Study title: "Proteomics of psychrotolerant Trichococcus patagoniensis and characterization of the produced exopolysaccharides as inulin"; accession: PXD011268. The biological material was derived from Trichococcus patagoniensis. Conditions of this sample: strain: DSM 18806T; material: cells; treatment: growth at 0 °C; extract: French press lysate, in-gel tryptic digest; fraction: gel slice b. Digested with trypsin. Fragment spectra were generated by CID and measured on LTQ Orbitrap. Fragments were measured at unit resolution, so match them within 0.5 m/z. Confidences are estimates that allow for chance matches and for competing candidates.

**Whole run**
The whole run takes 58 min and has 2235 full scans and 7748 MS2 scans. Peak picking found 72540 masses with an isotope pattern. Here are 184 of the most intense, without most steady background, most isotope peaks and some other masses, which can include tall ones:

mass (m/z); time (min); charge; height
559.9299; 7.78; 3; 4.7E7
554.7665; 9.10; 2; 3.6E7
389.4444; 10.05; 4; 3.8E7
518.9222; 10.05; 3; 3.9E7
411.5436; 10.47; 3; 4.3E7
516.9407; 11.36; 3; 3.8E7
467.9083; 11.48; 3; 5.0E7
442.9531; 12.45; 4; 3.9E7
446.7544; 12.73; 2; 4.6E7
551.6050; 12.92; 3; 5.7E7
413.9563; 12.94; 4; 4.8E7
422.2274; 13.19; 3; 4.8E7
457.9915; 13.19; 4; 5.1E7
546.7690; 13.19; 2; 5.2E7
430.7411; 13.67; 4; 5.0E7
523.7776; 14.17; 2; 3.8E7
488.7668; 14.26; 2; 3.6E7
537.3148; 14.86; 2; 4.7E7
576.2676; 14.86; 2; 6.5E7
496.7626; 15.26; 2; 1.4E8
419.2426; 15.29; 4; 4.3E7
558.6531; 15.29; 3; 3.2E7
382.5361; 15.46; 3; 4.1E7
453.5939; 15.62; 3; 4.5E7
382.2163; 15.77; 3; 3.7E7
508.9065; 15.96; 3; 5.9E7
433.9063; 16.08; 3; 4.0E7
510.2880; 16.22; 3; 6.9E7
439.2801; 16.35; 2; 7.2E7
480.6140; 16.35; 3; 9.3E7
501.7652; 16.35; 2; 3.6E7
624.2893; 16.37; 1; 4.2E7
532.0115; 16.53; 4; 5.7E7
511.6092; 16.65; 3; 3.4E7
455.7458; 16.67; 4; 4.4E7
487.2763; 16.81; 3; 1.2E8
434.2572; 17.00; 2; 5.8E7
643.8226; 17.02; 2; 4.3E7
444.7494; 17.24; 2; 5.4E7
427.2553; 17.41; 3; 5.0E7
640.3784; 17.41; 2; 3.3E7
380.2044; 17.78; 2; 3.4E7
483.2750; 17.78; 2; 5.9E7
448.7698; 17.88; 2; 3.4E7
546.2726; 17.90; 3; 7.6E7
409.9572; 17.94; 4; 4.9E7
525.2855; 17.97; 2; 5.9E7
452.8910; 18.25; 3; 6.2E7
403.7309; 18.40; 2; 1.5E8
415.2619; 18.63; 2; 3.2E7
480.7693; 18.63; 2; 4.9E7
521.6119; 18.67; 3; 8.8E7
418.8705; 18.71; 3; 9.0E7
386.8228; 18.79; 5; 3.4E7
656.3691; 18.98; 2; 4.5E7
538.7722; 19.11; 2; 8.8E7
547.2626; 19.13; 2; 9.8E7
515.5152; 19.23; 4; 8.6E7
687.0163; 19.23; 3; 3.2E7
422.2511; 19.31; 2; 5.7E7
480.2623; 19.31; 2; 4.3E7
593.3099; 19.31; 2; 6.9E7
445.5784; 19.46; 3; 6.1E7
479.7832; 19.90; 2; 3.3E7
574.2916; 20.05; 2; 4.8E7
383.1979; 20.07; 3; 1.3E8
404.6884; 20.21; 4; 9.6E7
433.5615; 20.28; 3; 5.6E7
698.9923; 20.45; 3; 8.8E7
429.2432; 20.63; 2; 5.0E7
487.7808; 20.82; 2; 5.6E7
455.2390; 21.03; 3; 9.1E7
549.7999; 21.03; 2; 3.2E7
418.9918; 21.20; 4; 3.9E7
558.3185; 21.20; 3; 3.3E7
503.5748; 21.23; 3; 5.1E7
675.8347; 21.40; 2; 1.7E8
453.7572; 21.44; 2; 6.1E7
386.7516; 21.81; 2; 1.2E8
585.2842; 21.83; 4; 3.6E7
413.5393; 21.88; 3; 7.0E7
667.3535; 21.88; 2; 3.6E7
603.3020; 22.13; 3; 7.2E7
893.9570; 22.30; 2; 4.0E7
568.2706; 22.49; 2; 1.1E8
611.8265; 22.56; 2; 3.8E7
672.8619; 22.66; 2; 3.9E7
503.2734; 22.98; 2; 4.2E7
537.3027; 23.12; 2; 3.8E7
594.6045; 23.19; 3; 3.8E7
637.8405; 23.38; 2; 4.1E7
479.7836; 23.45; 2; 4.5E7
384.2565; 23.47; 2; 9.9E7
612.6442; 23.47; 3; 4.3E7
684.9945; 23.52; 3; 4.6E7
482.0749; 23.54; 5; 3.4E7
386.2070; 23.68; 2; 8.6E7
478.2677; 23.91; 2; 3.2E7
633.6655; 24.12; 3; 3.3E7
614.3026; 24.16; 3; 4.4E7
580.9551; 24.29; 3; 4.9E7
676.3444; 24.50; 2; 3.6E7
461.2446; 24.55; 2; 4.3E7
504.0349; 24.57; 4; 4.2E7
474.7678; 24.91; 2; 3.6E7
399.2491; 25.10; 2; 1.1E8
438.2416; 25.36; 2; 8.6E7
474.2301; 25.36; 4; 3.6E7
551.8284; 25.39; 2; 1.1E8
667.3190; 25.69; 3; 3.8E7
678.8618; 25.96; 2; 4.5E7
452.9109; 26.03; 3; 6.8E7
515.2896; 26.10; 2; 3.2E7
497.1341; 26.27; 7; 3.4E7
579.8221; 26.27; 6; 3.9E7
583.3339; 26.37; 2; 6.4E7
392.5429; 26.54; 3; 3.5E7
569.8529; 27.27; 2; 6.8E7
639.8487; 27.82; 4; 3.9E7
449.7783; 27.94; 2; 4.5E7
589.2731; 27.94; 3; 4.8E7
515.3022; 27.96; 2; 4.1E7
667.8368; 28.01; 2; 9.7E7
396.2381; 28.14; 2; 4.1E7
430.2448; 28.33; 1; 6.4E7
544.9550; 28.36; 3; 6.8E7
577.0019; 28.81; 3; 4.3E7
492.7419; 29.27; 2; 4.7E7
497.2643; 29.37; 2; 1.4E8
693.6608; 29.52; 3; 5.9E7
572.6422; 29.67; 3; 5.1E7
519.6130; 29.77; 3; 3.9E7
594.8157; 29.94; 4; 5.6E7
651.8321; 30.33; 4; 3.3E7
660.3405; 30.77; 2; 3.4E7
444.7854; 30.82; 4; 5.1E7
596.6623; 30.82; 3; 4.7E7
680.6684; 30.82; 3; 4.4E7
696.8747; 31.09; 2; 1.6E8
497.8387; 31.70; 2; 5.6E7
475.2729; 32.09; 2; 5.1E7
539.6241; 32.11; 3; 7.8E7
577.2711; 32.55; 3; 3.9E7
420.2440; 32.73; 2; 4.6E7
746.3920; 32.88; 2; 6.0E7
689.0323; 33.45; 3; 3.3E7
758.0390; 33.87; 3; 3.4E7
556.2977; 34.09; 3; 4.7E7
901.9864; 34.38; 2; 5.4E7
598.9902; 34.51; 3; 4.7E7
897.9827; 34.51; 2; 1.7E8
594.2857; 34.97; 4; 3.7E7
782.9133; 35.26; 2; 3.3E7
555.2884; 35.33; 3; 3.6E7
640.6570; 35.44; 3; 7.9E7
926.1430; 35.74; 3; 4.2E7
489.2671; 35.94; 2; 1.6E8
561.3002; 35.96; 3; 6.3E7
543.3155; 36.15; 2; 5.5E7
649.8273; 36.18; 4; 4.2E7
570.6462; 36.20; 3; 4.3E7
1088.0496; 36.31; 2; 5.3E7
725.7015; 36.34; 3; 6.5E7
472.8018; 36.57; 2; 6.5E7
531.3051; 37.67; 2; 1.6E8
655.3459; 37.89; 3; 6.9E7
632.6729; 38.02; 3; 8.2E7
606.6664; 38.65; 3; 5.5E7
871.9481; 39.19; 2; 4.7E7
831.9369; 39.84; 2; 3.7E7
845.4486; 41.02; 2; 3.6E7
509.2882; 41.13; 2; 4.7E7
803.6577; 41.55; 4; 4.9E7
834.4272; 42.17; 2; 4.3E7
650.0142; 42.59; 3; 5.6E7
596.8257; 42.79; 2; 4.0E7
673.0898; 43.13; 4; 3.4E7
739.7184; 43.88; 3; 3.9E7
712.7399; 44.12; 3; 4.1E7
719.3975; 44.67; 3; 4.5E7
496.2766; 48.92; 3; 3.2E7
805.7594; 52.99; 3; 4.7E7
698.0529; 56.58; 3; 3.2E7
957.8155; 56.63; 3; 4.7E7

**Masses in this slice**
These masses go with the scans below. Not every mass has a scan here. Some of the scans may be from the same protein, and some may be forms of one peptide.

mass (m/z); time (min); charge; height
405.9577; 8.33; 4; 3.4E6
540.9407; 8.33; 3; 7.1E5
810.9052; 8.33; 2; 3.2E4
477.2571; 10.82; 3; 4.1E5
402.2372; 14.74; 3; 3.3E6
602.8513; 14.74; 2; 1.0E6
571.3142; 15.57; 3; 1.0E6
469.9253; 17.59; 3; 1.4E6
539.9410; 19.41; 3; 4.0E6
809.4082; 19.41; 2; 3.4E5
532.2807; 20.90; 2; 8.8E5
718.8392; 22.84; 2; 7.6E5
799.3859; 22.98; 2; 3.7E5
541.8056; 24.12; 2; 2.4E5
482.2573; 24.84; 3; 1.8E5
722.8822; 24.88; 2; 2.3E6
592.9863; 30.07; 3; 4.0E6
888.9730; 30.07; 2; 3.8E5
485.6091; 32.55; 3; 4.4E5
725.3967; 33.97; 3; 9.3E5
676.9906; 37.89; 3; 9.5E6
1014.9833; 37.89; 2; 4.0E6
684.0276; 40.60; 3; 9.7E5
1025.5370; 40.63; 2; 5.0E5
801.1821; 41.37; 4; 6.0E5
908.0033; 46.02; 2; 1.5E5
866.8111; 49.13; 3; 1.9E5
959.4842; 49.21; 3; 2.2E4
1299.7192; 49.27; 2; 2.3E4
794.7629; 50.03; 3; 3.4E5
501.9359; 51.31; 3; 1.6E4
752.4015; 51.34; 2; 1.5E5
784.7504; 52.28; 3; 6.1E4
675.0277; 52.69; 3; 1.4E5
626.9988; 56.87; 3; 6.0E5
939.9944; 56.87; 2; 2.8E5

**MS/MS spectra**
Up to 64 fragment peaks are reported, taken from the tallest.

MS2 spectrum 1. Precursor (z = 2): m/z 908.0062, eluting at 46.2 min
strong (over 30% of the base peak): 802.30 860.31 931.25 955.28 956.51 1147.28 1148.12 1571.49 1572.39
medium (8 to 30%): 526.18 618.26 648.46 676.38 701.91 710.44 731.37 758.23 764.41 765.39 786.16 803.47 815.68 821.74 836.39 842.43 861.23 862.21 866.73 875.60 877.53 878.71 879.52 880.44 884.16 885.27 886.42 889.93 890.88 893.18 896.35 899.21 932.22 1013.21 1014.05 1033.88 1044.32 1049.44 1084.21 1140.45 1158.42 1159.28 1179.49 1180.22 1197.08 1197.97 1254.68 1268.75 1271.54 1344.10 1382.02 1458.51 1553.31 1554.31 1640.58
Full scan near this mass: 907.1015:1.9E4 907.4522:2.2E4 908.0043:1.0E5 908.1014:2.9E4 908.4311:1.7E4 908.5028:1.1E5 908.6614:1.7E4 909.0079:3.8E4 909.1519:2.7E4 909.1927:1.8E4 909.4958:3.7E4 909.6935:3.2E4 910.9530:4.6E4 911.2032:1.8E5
Proposed peptides:
1. TVTEIINLEAIM(+15.99)NLPK (99%)
Fragment matches: 526.18 [b5-H2O]; 618.26 [y5]; 731.37 [y6]; 802.30 [y7]; 803.47 [y7 isotope]; 884.16 [b8]; 885.27 [b8 isotope]; 931.25 [y8]; 932.22 [y8 isotope]; 1013.21 [b9]; 1014.05 [b9 isotope]; 1044.32 [y9]; 1084.21 [b10]; 1140.45 [y10-H2O]; 1158.42 [y10]; 1159.28 [y10 isotope]; 1179.49 [b11-H2O]; 1271.54 [y11]; 1458.51 [b13]; 1571.49 [b14]; 1572.39 [b14 isotope]

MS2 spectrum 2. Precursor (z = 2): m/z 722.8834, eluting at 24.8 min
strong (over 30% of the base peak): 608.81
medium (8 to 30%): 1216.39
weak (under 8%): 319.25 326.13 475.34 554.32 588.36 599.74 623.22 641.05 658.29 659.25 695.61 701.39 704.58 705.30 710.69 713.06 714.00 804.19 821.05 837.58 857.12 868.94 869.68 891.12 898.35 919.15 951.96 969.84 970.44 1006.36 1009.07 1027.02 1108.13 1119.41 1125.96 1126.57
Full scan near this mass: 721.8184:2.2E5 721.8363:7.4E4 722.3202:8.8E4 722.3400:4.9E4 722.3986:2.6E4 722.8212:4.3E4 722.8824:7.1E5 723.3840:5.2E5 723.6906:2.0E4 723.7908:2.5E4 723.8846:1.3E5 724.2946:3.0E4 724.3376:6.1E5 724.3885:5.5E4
Proposed peptides:
1. EVPIDSSEIGVTAK (99%)
Fragment matches: 319.25 [y3]; 475.34 [y5]; 588.36 [y6]; 599.74 [y12-H2O^2+]; 608.81 [y12^2+]; 658.29 [y13^2+]; 804.19 [y8]; 1006.36 [y10]; 1216.39 [y12]

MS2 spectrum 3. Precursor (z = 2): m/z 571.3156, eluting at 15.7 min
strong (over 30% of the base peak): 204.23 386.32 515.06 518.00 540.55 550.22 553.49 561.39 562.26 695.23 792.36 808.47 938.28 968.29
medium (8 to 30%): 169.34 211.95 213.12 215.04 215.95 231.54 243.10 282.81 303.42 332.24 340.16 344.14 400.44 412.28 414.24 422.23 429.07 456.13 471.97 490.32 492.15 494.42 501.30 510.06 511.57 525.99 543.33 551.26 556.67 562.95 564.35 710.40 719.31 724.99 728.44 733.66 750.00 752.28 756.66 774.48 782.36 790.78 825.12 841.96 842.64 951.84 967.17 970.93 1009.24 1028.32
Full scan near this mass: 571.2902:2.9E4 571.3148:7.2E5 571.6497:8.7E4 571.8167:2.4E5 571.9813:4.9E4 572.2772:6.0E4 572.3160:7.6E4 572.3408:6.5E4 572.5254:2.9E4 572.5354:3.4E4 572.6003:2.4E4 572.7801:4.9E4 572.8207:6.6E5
Proposed peptides:
1. IGENPLKADGK (80%)
Fragment matches: 204.23 [y2]; 414.24 [b4]; 501.30 [y5-NH3]; 515.06 [y10^2+]; 518.00 [y5]; 562.26 [parent-H2O^2+]; 710.40 [y7-H2O]; 728.44 [y7]; 752.28 [b7]; 842.64 [y8]; 938.28 [b9]

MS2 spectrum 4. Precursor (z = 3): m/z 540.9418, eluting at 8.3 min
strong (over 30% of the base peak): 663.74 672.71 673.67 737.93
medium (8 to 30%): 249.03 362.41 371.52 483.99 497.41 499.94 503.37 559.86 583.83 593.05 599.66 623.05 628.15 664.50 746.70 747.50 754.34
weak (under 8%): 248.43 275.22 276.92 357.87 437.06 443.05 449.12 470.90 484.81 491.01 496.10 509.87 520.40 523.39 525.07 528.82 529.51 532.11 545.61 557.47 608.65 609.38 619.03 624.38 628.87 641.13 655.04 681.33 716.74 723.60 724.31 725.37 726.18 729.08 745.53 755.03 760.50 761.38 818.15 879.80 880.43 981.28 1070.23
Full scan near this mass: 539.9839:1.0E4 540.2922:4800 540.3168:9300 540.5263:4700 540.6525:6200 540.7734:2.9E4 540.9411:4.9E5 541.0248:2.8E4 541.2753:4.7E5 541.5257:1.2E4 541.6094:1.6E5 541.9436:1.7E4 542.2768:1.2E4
Proposed peptides:
1. LYC(+57.02)ADKETHVEKK (99%)
Fragment matches: 249.03 [a2]; 275.22 [y2]; 362.41 [y6-H2O^2+]; 371.52 [y6^2+]; 437.06 [b3]; 499.94 [y8^2+]; 503.37 [y4]; 557.47 [y9^2+]; 559.86 [b9^2+]; 583.83 [y10-H2O^2+]; 593.05 [y10^2+]; 609.38 [b10^2+]; 623.05 [b5]; 663.74 [y11-H2O^2+]; 672.71 [y11^2+]; 737.93 [b12^2+]; 754.34 [y12^2+]; 880.43 [b7]

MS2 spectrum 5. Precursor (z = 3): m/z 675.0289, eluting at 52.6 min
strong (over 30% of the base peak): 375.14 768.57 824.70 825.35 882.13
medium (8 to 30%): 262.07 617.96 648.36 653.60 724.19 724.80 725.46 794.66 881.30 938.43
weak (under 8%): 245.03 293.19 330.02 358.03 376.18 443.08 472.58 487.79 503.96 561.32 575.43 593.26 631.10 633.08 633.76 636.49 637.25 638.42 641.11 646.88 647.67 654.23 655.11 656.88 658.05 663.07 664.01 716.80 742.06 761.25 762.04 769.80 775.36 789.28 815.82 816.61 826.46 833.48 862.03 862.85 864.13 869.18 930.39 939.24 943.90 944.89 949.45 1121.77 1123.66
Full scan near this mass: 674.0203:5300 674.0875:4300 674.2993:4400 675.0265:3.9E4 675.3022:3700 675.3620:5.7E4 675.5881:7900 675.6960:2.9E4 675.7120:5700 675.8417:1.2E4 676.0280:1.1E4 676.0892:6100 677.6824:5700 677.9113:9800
Proposed peptides:
1. M(+15.99)NLLSTLLDNAAYNVARK (99%)
Fragment matches: 262.07 [b2]; 375.14 [b3]; 376.18 [b3 isotope]; 503.96 [y9^2+]; 561.32 [y10^2+]; 575.43 [b5]; 617.96 [y11^2+]; 648.36 [a6]; 724.80 [y13^2+]; 768.57 [y14^2+]; 789.28 [b7]; 825.35 [b15^2+ or y15^2+]; 881.30 [y16^2+]; 938.43 [y17^2+]; 1121.77 [y10]

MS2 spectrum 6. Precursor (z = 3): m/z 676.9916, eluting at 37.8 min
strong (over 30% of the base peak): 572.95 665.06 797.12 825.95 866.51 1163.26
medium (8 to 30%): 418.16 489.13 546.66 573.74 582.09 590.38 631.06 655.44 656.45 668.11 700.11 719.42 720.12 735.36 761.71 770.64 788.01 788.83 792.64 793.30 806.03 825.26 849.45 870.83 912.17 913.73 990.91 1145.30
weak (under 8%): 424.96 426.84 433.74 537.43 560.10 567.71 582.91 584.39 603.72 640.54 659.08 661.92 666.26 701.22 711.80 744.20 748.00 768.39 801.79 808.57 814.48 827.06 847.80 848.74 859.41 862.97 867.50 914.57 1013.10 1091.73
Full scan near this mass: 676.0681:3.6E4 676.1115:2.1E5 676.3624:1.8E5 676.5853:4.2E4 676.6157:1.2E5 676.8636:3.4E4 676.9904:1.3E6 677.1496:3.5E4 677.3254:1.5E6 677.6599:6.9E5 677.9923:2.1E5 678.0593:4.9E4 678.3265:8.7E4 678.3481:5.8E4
Proposed peptides:
1. LAELDSAYQTAFETAENR (99%)
Fragment matches: 418.16 [y3]; 433.74 [y7^2+]; 489.13 [y4]; 546.66 [b10^2+]; 590.38 [y5]; 665.06 [y11^2+]; 719.42 [y6]; 735.36 [y13-H2O^2+]; 801.79 [y14^2+]; 849.45 [y15-H2O^2+ or y7-NH3]; 866.51 [y7]; 867.50 [y7 isotope]; 870.83 [b16^2+]

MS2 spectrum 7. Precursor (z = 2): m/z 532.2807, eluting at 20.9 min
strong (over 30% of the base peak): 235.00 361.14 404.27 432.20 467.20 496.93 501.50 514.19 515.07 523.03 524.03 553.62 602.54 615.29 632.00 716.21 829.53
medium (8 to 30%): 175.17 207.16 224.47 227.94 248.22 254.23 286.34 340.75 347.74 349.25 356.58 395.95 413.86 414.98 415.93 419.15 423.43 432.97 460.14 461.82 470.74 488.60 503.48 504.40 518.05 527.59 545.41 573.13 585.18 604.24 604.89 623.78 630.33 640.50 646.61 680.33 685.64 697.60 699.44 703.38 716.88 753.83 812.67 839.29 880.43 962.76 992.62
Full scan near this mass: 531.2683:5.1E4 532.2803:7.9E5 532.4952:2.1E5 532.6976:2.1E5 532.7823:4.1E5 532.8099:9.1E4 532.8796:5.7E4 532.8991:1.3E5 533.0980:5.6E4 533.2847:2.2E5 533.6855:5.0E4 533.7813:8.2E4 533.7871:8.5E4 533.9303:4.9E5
Proposed peptides:
1. AYINGIAGER (99%)
Fragment matches: 175.17 [y1]; 207.16 [a2]; 235.00 [b2]; 361.14 [y3]; 432.20 [y4]; 496.93 [y9^2+]; 523.03 [parent-H2O^2+]; 545.41 [y5]; 602.54 [y6]; 703.38 [b7]; 716.21 [y7]; 829.53 [y8]; 992.62 [y9]

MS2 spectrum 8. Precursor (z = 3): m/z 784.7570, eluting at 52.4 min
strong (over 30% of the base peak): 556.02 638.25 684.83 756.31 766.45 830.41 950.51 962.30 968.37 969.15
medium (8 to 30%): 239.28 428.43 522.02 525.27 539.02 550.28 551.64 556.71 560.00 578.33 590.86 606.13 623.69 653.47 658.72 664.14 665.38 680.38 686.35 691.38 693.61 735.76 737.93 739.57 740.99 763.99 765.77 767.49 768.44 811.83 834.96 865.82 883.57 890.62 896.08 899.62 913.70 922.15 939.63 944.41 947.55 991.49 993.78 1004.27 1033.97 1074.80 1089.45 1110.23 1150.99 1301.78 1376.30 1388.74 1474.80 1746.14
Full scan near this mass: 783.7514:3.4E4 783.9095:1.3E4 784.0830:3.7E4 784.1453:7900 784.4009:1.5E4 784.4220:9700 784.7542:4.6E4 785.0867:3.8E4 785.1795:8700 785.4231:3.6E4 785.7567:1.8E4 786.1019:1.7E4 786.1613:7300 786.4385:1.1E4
Proposed peptides:
1. STLRM(+15.99)NLLSTLLDNAAYNVAR (90%)
Fragment matches: 623.69 [b11^2+]; 680.38 [b12^2+]; 684.83 [y18^3+]; 691.38 [a6]; 693.61 [y6]; 737.93 [b13^2+]; 830.41 [b15^2+]; 947.55 [b17^2+]; 1089.45 [b20^2+ or y10-NH3]; 1474.80 [b13]

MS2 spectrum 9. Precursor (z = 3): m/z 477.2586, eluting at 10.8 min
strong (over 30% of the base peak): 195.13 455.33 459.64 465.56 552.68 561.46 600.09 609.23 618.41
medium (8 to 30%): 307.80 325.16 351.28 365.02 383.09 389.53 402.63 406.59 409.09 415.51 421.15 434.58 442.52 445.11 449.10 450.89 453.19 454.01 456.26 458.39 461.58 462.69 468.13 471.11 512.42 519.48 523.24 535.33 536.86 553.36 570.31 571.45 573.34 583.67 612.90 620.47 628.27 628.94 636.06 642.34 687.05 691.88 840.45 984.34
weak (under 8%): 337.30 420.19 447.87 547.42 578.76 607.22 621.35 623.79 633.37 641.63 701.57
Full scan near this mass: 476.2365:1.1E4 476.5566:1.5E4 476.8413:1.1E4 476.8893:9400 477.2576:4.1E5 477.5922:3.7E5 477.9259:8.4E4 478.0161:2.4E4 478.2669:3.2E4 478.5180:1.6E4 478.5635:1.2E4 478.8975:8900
Proposed peptides:
1. GHIINGHTPVQEK (99%)
Fragment matches: 195.13 [b2]; 351.28 [y6^2+]; 420.19 [y7^2+]; 421.15 [b4]; 455.33 [b9-H2O^2+]; 535.33 [b5]; 600.09 [y5]; 618.41 [y11^2+]; 633.37 [b12-H2O^2+]; 642.34 [b12^2+]; 687.05 [y12^2+]; 701.57 [y6]

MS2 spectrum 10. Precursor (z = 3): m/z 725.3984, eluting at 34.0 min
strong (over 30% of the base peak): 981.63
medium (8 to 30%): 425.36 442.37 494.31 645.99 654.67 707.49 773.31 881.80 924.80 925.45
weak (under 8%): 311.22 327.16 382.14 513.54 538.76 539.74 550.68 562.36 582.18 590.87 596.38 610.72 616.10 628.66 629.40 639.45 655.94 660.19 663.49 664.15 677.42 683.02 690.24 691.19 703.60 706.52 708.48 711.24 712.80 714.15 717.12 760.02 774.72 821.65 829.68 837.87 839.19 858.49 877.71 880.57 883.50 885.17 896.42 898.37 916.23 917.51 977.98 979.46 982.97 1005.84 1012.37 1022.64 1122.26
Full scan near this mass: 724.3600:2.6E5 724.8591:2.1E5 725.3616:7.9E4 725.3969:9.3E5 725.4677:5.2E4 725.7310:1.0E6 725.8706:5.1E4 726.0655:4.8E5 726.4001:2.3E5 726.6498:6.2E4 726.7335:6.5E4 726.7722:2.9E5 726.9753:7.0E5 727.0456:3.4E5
Proposed peptides:
1. VILSSEVGVVDVRPEDVAYK (99%)
Fragment matches: 596.38 [y10^2+]; 629.40 [b6]; 645.99 [y11^2+]; 654.67 [y18^3+]; 677.42 [b13^2+]; 707.49 [y6-NH3]; 708.48 [y6-NH3 isotope]; 773.31 [y14^2+]; 881.80 [y16^2+]; 925.45 [y17^2+]; 981.63 [y18^2+]

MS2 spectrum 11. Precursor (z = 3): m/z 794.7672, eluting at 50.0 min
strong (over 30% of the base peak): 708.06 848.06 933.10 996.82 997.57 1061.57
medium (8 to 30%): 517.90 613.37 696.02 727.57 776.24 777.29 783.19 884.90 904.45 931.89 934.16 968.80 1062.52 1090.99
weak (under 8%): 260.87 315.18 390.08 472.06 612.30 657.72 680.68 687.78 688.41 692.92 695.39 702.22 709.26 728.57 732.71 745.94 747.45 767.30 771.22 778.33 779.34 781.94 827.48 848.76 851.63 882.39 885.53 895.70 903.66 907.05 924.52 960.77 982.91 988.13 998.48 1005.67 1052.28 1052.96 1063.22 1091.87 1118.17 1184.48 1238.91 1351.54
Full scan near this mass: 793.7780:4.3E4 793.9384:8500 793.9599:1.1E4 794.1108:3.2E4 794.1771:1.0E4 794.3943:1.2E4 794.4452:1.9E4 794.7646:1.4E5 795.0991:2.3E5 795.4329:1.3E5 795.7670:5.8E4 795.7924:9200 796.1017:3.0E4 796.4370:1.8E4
Proposed peptides:
1. FLEGAGLTQNISYVLTTAEKAR (99%)
Fragment matches: 390.08 [b3]; 688.41 [b7]; 708.06 [y20^3+]; 747.45 [b14^2+]; 776.24 [y7]; 848.06 [y15^2+]; 904.45 [y16^2+]; 931.89 [b18-H2O^2+ or b18-NH3^2+]; 933.10 [y17^2+]; 968.80 [y18^2+]; 996.82 [y19^2+]; 1061.57 [y20^2+]; 1118.17 [y21^2+]

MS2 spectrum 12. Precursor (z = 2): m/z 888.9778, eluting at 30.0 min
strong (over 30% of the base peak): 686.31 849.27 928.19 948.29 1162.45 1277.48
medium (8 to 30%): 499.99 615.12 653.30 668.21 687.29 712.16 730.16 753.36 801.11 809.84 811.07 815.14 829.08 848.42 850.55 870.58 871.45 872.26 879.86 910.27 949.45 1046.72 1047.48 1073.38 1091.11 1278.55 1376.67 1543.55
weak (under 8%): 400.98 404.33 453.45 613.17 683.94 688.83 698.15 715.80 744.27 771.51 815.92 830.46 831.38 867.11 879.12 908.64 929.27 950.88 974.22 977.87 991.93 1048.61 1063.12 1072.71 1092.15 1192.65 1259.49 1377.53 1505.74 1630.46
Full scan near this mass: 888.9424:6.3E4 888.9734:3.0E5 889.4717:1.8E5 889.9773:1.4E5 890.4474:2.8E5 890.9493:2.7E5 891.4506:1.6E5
Proposed peptides:
1. TGIEVDDVVYPGKGLSK (99%)
Fragment matches: 400.98 [b4]; 499.99 [b5]; 615.12 [b6]; 668.21 [y7-H2O]; 686.31 [y7]; 687.29 [y7 isotope]; 688.83 [y13^2+]; 712.16 [b7-H2O]; 730.16 [b7]; 744.27 [y14-H2O^2+]; 753.36 [y14^2+]; 809.84 [y15^2+]; 811.07 [b8-H2O]; 829.08 [b8]; 831.38 [y8-H2O]; 849.27 [y8]; 879.86 [parent-H2O^2+]; 910.27 [b9-H2O]; 928.19 [b9]; 929.27 [b9 isotope]; 948.29 [y9]; 949.45 [y9 isotope]; 1047.48 [y10]; 1048.61 [y10 isotope]; 1073.38 [b10-H2O]; 1091.11 [b10]; 1092.15 [b10 isotope]; 1162.45 [y11]; 1259.49 [y12-H2O]; 1277.48 [y12]; 1278.55 [y12 isotope]; 1376.67 [y13]; 1377.53 [y13 isotope]; 1505.74 [y14]; 1543.55 [b15]; 1630.46 [b16]

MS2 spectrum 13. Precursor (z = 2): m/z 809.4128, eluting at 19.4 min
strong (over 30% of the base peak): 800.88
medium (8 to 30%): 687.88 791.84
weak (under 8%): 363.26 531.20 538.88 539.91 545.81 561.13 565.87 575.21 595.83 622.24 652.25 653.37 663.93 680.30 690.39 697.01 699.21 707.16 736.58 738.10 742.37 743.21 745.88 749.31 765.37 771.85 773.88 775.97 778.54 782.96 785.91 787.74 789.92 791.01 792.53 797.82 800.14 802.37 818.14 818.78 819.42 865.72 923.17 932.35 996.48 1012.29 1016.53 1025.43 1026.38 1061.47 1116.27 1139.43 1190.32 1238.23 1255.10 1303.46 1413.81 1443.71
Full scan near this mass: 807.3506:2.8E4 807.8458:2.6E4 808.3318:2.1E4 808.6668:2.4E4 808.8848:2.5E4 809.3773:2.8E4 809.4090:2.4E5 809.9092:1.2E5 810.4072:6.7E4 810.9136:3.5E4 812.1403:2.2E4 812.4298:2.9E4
Proposed peptides:
1. QDAIENEKDIVSTR (99%)
Fragment matches: 363.26 [y3]; 531.20 [y9^2+]; 539.91 [b5-NH3]; 575.21 [y5]; 652.25 [y11^2+]; 687.88 [y12^2+]; 690.39 [y6]; 1026.38 [b9-NH3]; 1061.47 [y9]; 1190.32 [y10]

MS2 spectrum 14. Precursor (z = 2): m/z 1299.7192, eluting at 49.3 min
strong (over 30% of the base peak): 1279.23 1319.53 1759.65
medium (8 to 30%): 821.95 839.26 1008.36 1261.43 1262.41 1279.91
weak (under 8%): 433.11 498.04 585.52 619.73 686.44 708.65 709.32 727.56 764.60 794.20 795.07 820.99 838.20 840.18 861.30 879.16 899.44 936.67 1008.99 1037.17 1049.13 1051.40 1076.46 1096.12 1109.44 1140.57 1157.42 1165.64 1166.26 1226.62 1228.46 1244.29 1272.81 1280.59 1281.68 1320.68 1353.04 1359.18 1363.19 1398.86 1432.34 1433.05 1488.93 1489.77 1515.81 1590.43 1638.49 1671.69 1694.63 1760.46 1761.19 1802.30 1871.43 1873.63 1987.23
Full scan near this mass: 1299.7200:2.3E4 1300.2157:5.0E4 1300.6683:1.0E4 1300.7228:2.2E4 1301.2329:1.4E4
Proposed peptides:
1. IYGYDNLPETLPITPALPTALTPK (90%)
Fragment matches: 820.99 [b7-H2O]; 821.95 [b7-NH3]; 839.26 [b7]; 1008.36 [y10]; 1037.17 [a9]; 1051.40 [y20^2+]; 1109.44 [y11]; 1166.26 [b10]; 1261.43 [b11-H2O]; 1279.23 [b11]; 1319.53 [y13]; 1320.68 [y13 isotope]; 1515.81 [y15-H2O]; 1590.43 [b14]; 1759.65 [y17]; 1760.46 [y17 isotope]

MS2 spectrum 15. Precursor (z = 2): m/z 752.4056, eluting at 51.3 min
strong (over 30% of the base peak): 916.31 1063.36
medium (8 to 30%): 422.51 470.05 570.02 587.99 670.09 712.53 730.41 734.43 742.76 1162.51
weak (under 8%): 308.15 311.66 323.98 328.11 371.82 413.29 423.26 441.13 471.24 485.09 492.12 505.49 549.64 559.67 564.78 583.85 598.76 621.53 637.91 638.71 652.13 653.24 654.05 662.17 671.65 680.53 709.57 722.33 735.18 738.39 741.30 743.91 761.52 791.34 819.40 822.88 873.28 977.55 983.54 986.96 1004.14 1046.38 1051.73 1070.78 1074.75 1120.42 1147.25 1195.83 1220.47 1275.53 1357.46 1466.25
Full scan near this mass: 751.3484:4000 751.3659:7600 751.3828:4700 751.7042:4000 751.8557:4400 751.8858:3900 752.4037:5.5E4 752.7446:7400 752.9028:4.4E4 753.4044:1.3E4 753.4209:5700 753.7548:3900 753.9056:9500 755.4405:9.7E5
Proposed peptides:
1. EVIVFPGFFGYTK (99%)
Fragment matches: 323.98 [b3-H2O]; 413.29 [a4]; 423.26 [b4-H2O]; 441.13 [b4]; 570.02 [b5-H2O]; 587.99 [b5]; 819.40 [y7]; 916.31 [y8]; 1046.38 [y9-NH3]; 1063.36 [y9]; 1162.51 [y10]; 1275.53 [y11]

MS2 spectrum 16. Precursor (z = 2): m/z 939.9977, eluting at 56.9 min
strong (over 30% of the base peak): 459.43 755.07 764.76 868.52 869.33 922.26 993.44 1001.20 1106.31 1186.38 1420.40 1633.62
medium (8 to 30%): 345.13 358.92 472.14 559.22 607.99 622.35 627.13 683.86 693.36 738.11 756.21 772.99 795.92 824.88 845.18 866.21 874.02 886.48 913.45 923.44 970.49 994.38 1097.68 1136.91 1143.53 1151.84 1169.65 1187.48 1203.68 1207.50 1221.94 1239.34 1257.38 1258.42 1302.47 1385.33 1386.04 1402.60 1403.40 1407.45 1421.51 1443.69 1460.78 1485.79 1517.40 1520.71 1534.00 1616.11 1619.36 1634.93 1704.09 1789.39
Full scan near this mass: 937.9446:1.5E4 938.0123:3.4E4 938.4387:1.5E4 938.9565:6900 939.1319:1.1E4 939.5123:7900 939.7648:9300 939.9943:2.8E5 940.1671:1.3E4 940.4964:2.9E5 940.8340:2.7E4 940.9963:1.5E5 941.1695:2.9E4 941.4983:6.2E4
Proposed peptides:
1. MNLLSTLLDNAAYNVAR (99%)
Fragment matches: 345.13 [y3]; 358.92 [b3]; 472.14 [b4]; 559.22 [b5]; 622.35 [y5]; 693.36 [y6]; 755.07 [b7-H2O]; 772.99 [b7]; 869.33 [b8-NH3]; 886.48 [b8]; 993.44 [y9]; 994.38 [y9 isotope]; 1001.20 [b9]; 1106.31 [y10]; 1186.38 [b11]; 1187.48 [b11 isotope]; 1239.34 [b12-H2O]; 1257.38 [b12]; 1258.42 [b12 isotope]; 1302.47 [y12-H2O]; 1402.60 [b13-H2O]; 1403.40 [b13-NH3]; 1407.45 [y13]; 1420.40 [b13]; 1421.51 [b13 isotope]; 1517.40 [b14-NH3]; 1520.71 [y14]; 1633.62 [y15 or b15]

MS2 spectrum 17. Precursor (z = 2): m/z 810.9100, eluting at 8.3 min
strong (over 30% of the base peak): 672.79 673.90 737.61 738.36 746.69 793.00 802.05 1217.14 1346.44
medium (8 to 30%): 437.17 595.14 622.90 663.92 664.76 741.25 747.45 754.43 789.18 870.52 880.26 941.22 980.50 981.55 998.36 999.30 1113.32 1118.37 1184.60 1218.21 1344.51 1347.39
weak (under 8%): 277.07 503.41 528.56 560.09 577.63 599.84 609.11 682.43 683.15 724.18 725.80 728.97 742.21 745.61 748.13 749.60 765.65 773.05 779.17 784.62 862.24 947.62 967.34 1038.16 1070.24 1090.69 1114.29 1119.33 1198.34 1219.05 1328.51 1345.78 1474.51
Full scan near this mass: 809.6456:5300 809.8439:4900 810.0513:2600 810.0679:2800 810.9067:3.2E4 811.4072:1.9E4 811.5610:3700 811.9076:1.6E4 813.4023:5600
Same neutral mass as scan 4, in a different charge state and at about the same time. Recurring here: that scan's b3, b5, b7, b12^2+, y4, y11^2+ and y12^2+.
Proposed peptides:
1. LYC(+57.02)ADKETHVEKK (99%)
Fragment matches: 277.07 [b2]; 437.17 [b3]; 503.41 [y4]; 595.14 [a5]; 622.90 [b5]; 663.92 [y11-H2O^2+]; 672.79 [y11^2+]; 724.18 [y6-NH3]; 737.61 [b12^2+]; 741.25 [y6]; 742.21 [y6 isotope]; 754.43 [y12^2+]; 802.05 [parent-H2O^2+]; 862.24 [b7-H2O]; 870.52 [y7]; 880.26 [b7]; 980.50 [y8-H2O]; 998.36 [y8]; 999.30 [y8 isotope]; 1113.32 [y9]; 1114.29 [y9 isotope]; 1118.37 [b9]; 1119.33 [b9 isotope]; 1184.60 [y10]; 1217.14 [b10]; 1218.21 [b10 isotope]; 1328.51 [b11-H2O]; 1344.51 [y11]; 1346.44 [b11]; 1347.39 [b11 isotope]; 1474.51 [b12]

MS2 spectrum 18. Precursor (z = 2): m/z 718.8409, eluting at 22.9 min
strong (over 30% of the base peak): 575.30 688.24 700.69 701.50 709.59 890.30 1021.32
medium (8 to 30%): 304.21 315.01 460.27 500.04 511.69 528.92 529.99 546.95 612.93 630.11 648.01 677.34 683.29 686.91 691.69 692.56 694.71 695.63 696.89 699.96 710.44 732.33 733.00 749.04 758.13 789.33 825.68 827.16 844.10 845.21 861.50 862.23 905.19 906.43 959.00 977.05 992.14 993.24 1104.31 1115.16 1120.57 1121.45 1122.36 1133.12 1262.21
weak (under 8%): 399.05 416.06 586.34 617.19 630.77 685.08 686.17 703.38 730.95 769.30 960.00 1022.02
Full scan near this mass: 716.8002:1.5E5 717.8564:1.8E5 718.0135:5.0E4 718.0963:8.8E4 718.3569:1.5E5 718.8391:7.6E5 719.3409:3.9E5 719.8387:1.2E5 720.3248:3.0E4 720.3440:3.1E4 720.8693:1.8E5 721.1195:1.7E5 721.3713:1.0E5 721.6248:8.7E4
Proposed peptides:
1. ANETMTTLDGVER (99%)
Fragment matches: 304.21 [y2]; 315.01 [b3]; 399.05 [b4-NH3]; 416.06 [b4]; 460.27 [y4]; 528.92 [b5-H2O]; 546.95 [b5]; 575.30 [y5]; 617.19 [y11-H2O^2+]; 630.11 [b6-H2O]; 648.01 [b6]; 683.29 [y12^2+]; 688.24 [y6]; 709.59 [parent-H2O^2+]; 749.04 [b7]; 789.33 [y7]; 844.10 [b8-H2O]; 862.23 [b8]; 890.30 [y8]; 1021.32 [y9]; 1104.31 [y10-H2O]; 1122.36 [y10]; 1262.21 [b12]

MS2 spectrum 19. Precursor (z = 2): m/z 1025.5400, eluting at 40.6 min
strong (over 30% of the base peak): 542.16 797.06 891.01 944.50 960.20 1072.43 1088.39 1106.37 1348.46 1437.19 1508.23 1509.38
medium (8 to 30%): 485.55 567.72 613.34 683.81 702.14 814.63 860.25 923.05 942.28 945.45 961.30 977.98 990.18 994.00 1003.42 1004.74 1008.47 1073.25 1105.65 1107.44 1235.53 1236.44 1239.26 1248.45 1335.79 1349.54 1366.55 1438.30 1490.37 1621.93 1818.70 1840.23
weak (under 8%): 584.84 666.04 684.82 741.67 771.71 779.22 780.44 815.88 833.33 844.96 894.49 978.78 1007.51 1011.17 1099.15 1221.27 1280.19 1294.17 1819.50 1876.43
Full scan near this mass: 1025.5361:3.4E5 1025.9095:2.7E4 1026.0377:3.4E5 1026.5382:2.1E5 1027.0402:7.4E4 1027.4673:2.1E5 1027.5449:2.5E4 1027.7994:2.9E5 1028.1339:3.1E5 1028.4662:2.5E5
Proposed peptides:
1. TVDLSSVLYQPYAAPNVGR (99%)
Fragment matches: 542.16 [y5]; 613.34 [y6]; 702.14 [b7]; 944.50 [y9]; 945.45 [y9 isotope]; 1072.43 [y10]; 1073.25 [y10 isotope]; 1088.39 [b10-H2O]; 1106.37 [b10]; 1107.44 [b10 isotope]; 1235.53 [y11]; 1236.44 [y11 isotope]; 1348.46 [y12]; 1366.55 [b12]; 1621.93 [y15]; 1818.70 [b17]

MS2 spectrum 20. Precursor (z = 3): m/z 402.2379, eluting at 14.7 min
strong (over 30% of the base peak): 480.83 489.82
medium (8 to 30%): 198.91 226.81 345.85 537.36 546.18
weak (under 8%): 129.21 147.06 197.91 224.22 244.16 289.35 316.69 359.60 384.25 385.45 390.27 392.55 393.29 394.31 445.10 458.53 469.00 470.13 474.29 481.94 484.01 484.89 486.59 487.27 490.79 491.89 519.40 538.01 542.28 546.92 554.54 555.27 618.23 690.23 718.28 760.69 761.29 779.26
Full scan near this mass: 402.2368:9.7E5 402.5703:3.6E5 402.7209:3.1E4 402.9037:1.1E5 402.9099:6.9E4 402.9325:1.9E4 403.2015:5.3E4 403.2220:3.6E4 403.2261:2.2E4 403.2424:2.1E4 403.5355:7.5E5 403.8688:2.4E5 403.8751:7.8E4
Proposed peptides:
1. LLAKEYPTAAK (99%)
Fragment matches: 198.91 [a2]; 226.81 [b2]; 244.16 [y5^2+]; 359.60 [b6^2+]; 480.83 [y9-H2O^2+]; 487.27 [y5]; 489.82 [y9^2+]; 537.36 [y10-H2O^2+ or b5-H2O]; 546.18 [y10^2+]; 718.28 [b6]; 761.29 [y7-H2O]; 779.26 [y7]

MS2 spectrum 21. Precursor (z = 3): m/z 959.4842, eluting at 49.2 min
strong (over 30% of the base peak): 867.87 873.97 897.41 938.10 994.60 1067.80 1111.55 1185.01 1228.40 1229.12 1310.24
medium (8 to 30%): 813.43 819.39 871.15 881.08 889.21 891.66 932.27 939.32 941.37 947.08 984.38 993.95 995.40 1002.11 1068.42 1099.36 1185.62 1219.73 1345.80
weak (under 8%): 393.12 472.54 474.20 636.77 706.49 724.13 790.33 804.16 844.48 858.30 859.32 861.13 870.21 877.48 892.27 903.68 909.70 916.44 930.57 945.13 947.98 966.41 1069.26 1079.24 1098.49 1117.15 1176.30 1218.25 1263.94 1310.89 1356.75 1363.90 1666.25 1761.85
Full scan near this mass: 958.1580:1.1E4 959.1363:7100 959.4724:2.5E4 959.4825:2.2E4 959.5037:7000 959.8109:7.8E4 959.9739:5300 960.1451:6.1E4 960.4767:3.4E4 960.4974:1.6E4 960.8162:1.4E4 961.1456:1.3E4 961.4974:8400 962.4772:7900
Proposed peptides:
1. SVAYSM(+15.99)SFLNPEATLVDEDINKAFAK (90%)
Fragment matches: 819.39 [y22^3+]; 873.97 [y23^3+]; 881.08 [y16^2+]; 889.21 [b8]; 891.66 [y24-H2O^3+]; 897.41 [y24^3+]; 930.57 [y25^3+]; 938.10 [y17^2+]; 984.38 [b9-H2O]; 994.60 [y18^2+]; 1067.80 [y19^2+]; 1098.49 [b10-H2O]; 1099.36 [b10-NH3]; 1111.55 [y20^2+]; 1185.01 [y21^2+]; 1219.73 [y22-H2O^2+]; 1228.40 [y22^2+]; 1310.24 [y23^2+]; 1345.80 [y24^2+ or y12-NH3]; 1356.75 [b25-H2O^2+]

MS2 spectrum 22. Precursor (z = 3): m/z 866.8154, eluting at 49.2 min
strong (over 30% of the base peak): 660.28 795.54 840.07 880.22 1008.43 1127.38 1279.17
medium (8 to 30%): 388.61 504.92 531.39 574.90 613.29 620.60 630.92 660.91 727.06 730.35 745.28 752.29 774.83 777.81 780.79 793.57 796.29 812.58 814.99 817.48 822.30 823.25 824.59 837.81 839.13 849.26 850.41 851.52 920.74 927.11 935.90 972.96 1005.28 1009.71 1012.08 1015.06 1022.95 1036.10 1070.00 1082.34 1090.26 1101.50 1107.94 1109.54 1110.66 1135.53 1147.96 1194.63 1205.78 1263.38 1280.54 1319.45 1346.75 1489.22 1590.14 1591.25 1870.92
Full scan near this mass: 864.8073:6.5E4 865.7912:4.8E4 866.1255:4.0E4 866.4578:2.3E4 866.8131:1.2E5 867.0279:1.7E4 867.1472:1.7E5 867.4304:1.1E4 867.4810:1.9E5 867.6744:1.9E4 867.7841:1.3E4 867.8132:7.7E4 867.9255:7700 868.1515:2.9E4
The same neutral mass as scan 14, in a different charge state and at about the same time. Recurring here: that scan's b7, b11, y10, y11 and y13.
Proposed peptides:
1. IYGYDNLPETLPITPALPTALTPK (90%)
Fragment matches: 504.92 [y10^2+]; 660.28 [y13^2+]; 727.06 [y7]; 745.28 [b13^2+]; 795.54 [b14^2+]; 839.13 [b7]; 840.07 [y8]; 880.22 [y17^2+ or b16^2+]; 1008.43 [y10]; 1109.54 [y11]; 1110.66 [y11 isotope]; 1127.38 [b21^2+]; 1279.17 [b11]; 1319.45 [y13]

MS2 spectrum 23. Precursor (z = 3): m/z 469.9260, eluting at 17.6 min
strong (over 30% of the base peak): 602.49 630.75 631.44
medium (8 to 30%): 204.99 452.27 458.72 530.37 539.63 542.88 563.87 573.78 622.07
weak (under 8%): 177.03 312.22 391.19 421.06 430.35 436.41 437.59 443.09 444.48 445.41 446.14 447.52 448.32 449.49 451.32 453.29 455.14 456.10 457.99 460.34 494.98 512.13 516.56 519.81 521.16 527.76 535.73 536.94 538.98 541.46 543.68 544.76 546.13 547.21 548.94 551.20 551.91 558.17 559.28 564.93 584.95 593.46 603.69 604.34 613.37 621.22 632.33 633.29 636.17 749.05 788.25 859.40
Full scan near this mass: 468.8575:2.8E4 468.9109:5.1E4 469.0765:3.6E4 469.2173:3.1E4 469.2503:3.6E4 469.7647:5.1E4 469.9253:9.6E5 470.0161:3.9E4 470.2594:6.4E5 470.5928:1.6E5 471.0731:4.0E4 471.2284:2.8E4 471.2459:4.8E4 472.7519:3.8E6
Proposed peptides:
1. FGGSSLANGTQLKK (99%)
Fragment matches: 204.99 [b2]; 430.35 [y8^2+]; 530.37 [y10^2+]; 573.78 [y11^2+]; 602.49 [y12^2+]; 622.07 [y13-H2O^2+]; 630.75 [y13^2+]; 859.40 [y8]

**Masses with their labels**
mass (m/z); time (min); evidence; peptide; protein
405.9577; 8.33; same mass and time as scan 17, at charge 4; LYC(+57.02)ADKETHVEKK; fbp
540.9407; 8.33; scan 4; LYC(+57.02)ADKETHVEKK; fbp
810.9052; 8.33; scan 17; LYC(+57.02)ADKETHVEKK; fbp
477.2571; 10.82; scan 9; GHIINGHTPVQEK; fbp
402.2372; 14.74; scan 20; LLAKEYPTAAK; fbp
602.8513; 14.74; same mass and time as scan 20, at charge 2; LLAKEYPTAAK; fbp
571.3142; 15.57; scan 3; IGENPLKADGK (uncertain); fbp, if the peptide is right
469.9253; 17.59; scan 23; FGGSSLANGTQLKK; Aspartokinase (A0A2T5IN30)
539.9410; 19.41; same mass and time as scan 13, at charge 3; QDAIENEKDIVSTR; fbp
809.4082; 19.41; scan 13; QDAIENEKDIVSTR; fbp
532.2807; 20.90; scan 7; AYINGIAGER; Glutamate synthase (NADH) large subunit (A0A2T5IMV9)
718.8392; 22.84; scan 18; ANETMTTLDGVER; pheT
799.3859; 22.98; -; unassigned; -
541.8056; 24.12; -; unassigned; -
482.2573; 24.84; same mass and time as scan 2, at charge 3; EVPIDSSEIGVTAK; Glutamate synthase (NADH) large subunit (A0A2T5IMV9)
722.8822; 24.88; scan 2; EVPIDSSEIGVTAK; Glutamate synthase (NADH) large subunit (A0A2T5IMV9)
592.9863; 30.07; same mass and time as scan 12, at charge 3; TGIEVDDVVYPGKGLSK; pheT
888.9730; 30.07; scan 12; TGIEVDDVVYPGKGLSK; pheT
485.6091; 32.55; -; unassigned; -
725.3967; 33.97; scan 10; VILSSEVGVVDVRPEDVAYK; Glutamate synthase (NADH) large subunit (A0A2T5IMV9)
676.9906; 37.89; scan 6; LAELDSAYQTAFETAENR; Zinc transport system substrate-binding protein (A0A2T5IPC5)
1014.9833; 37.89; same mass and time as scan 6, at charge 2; LAELDSAYQTAFETAENR; Zinc transport system substrate-binding protein (A0A2T5IPC5)
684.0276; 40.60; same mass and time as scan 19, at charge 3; TVDLSSVLYQPYAAPNVGR; Glutamate synthase (NADH) large subunit (A0A2T5IMV9)
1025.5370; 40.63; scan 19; TVDLSSVLYQPYAAPNVGR; Glutamate synthase (NADH) large subunit (A0A2T5IMV9)
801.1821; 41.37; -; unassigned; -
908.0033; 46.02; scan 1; TVTEIINLEAIM(+15.99)NLPK; fbp
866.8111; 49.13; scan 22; IYGYDNLPETLPITPALPTALTPK; pheT
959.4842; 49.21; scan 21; SVAYSM(+15.99)SFLNPEATLVDEDINKAFAK; pheT
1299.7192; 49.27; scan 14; IYGYDNLPETLPITPALPTALTPK; pheT
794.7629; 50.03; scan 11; FLEGAGLTQNISYVLTTAEKAR; pheT
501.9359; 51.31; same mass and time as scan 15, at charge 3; EVIVFPGFFGYTK; Aspartokinase (A0A2T5IN30)
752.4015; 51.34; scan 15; EVIVFPGFFGYTK; Aspartokinase (A0A2T5IN30)
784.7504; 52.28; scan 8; STLRM(+15.99)NLLSTLLDNAAYNVAR; pheT
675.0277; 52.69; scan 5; M(+15.99)NLLSTLLDNAAYNVARK; pheT
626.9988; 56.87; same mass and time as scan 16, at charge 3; MNLLSTLLDNAAYNVAR; pheT
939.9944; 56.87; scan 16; MNLLSTLLDNAAYNVAR; pheT

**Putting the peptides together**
- Scans 1, 4, 9, 13, 17 and 20: 5 peptides of Fructose-1,6-bisphosphatase class 3 (fbp, A0A2T5IN67). These scans cover residues 10-36, 496-508, 535-547 and 600-613 of its 661 residues. Scan 3 may belong here too.
- Scans 2, 7, 10 and 19: 4 peptides of Glutamate synthase (NADH) large subunit (C8U37_10539, A0A2T5IMV9). These scans cover residues 130-143, 387-406, 1209-1227 and 1367-1376 of its 1525 residues.
- Scans 5, 8, 11, 12, 14, 16, 18, 21 and 22: 8 peptides of Phenylalanine--tRNA ligase beta subunit (pheT, A0A2T5IKM8). These scans cover residues 29-45, 292-304, 476-499, 509-530, 551-572 and 765-790 of its 804 residues.
- Scans 15 and 23: 2 peptides of Aspartokinase (C8U37_105124, A0A2T5IN30). These scans cover residues 6-19 and 175-187 of its 453 residues.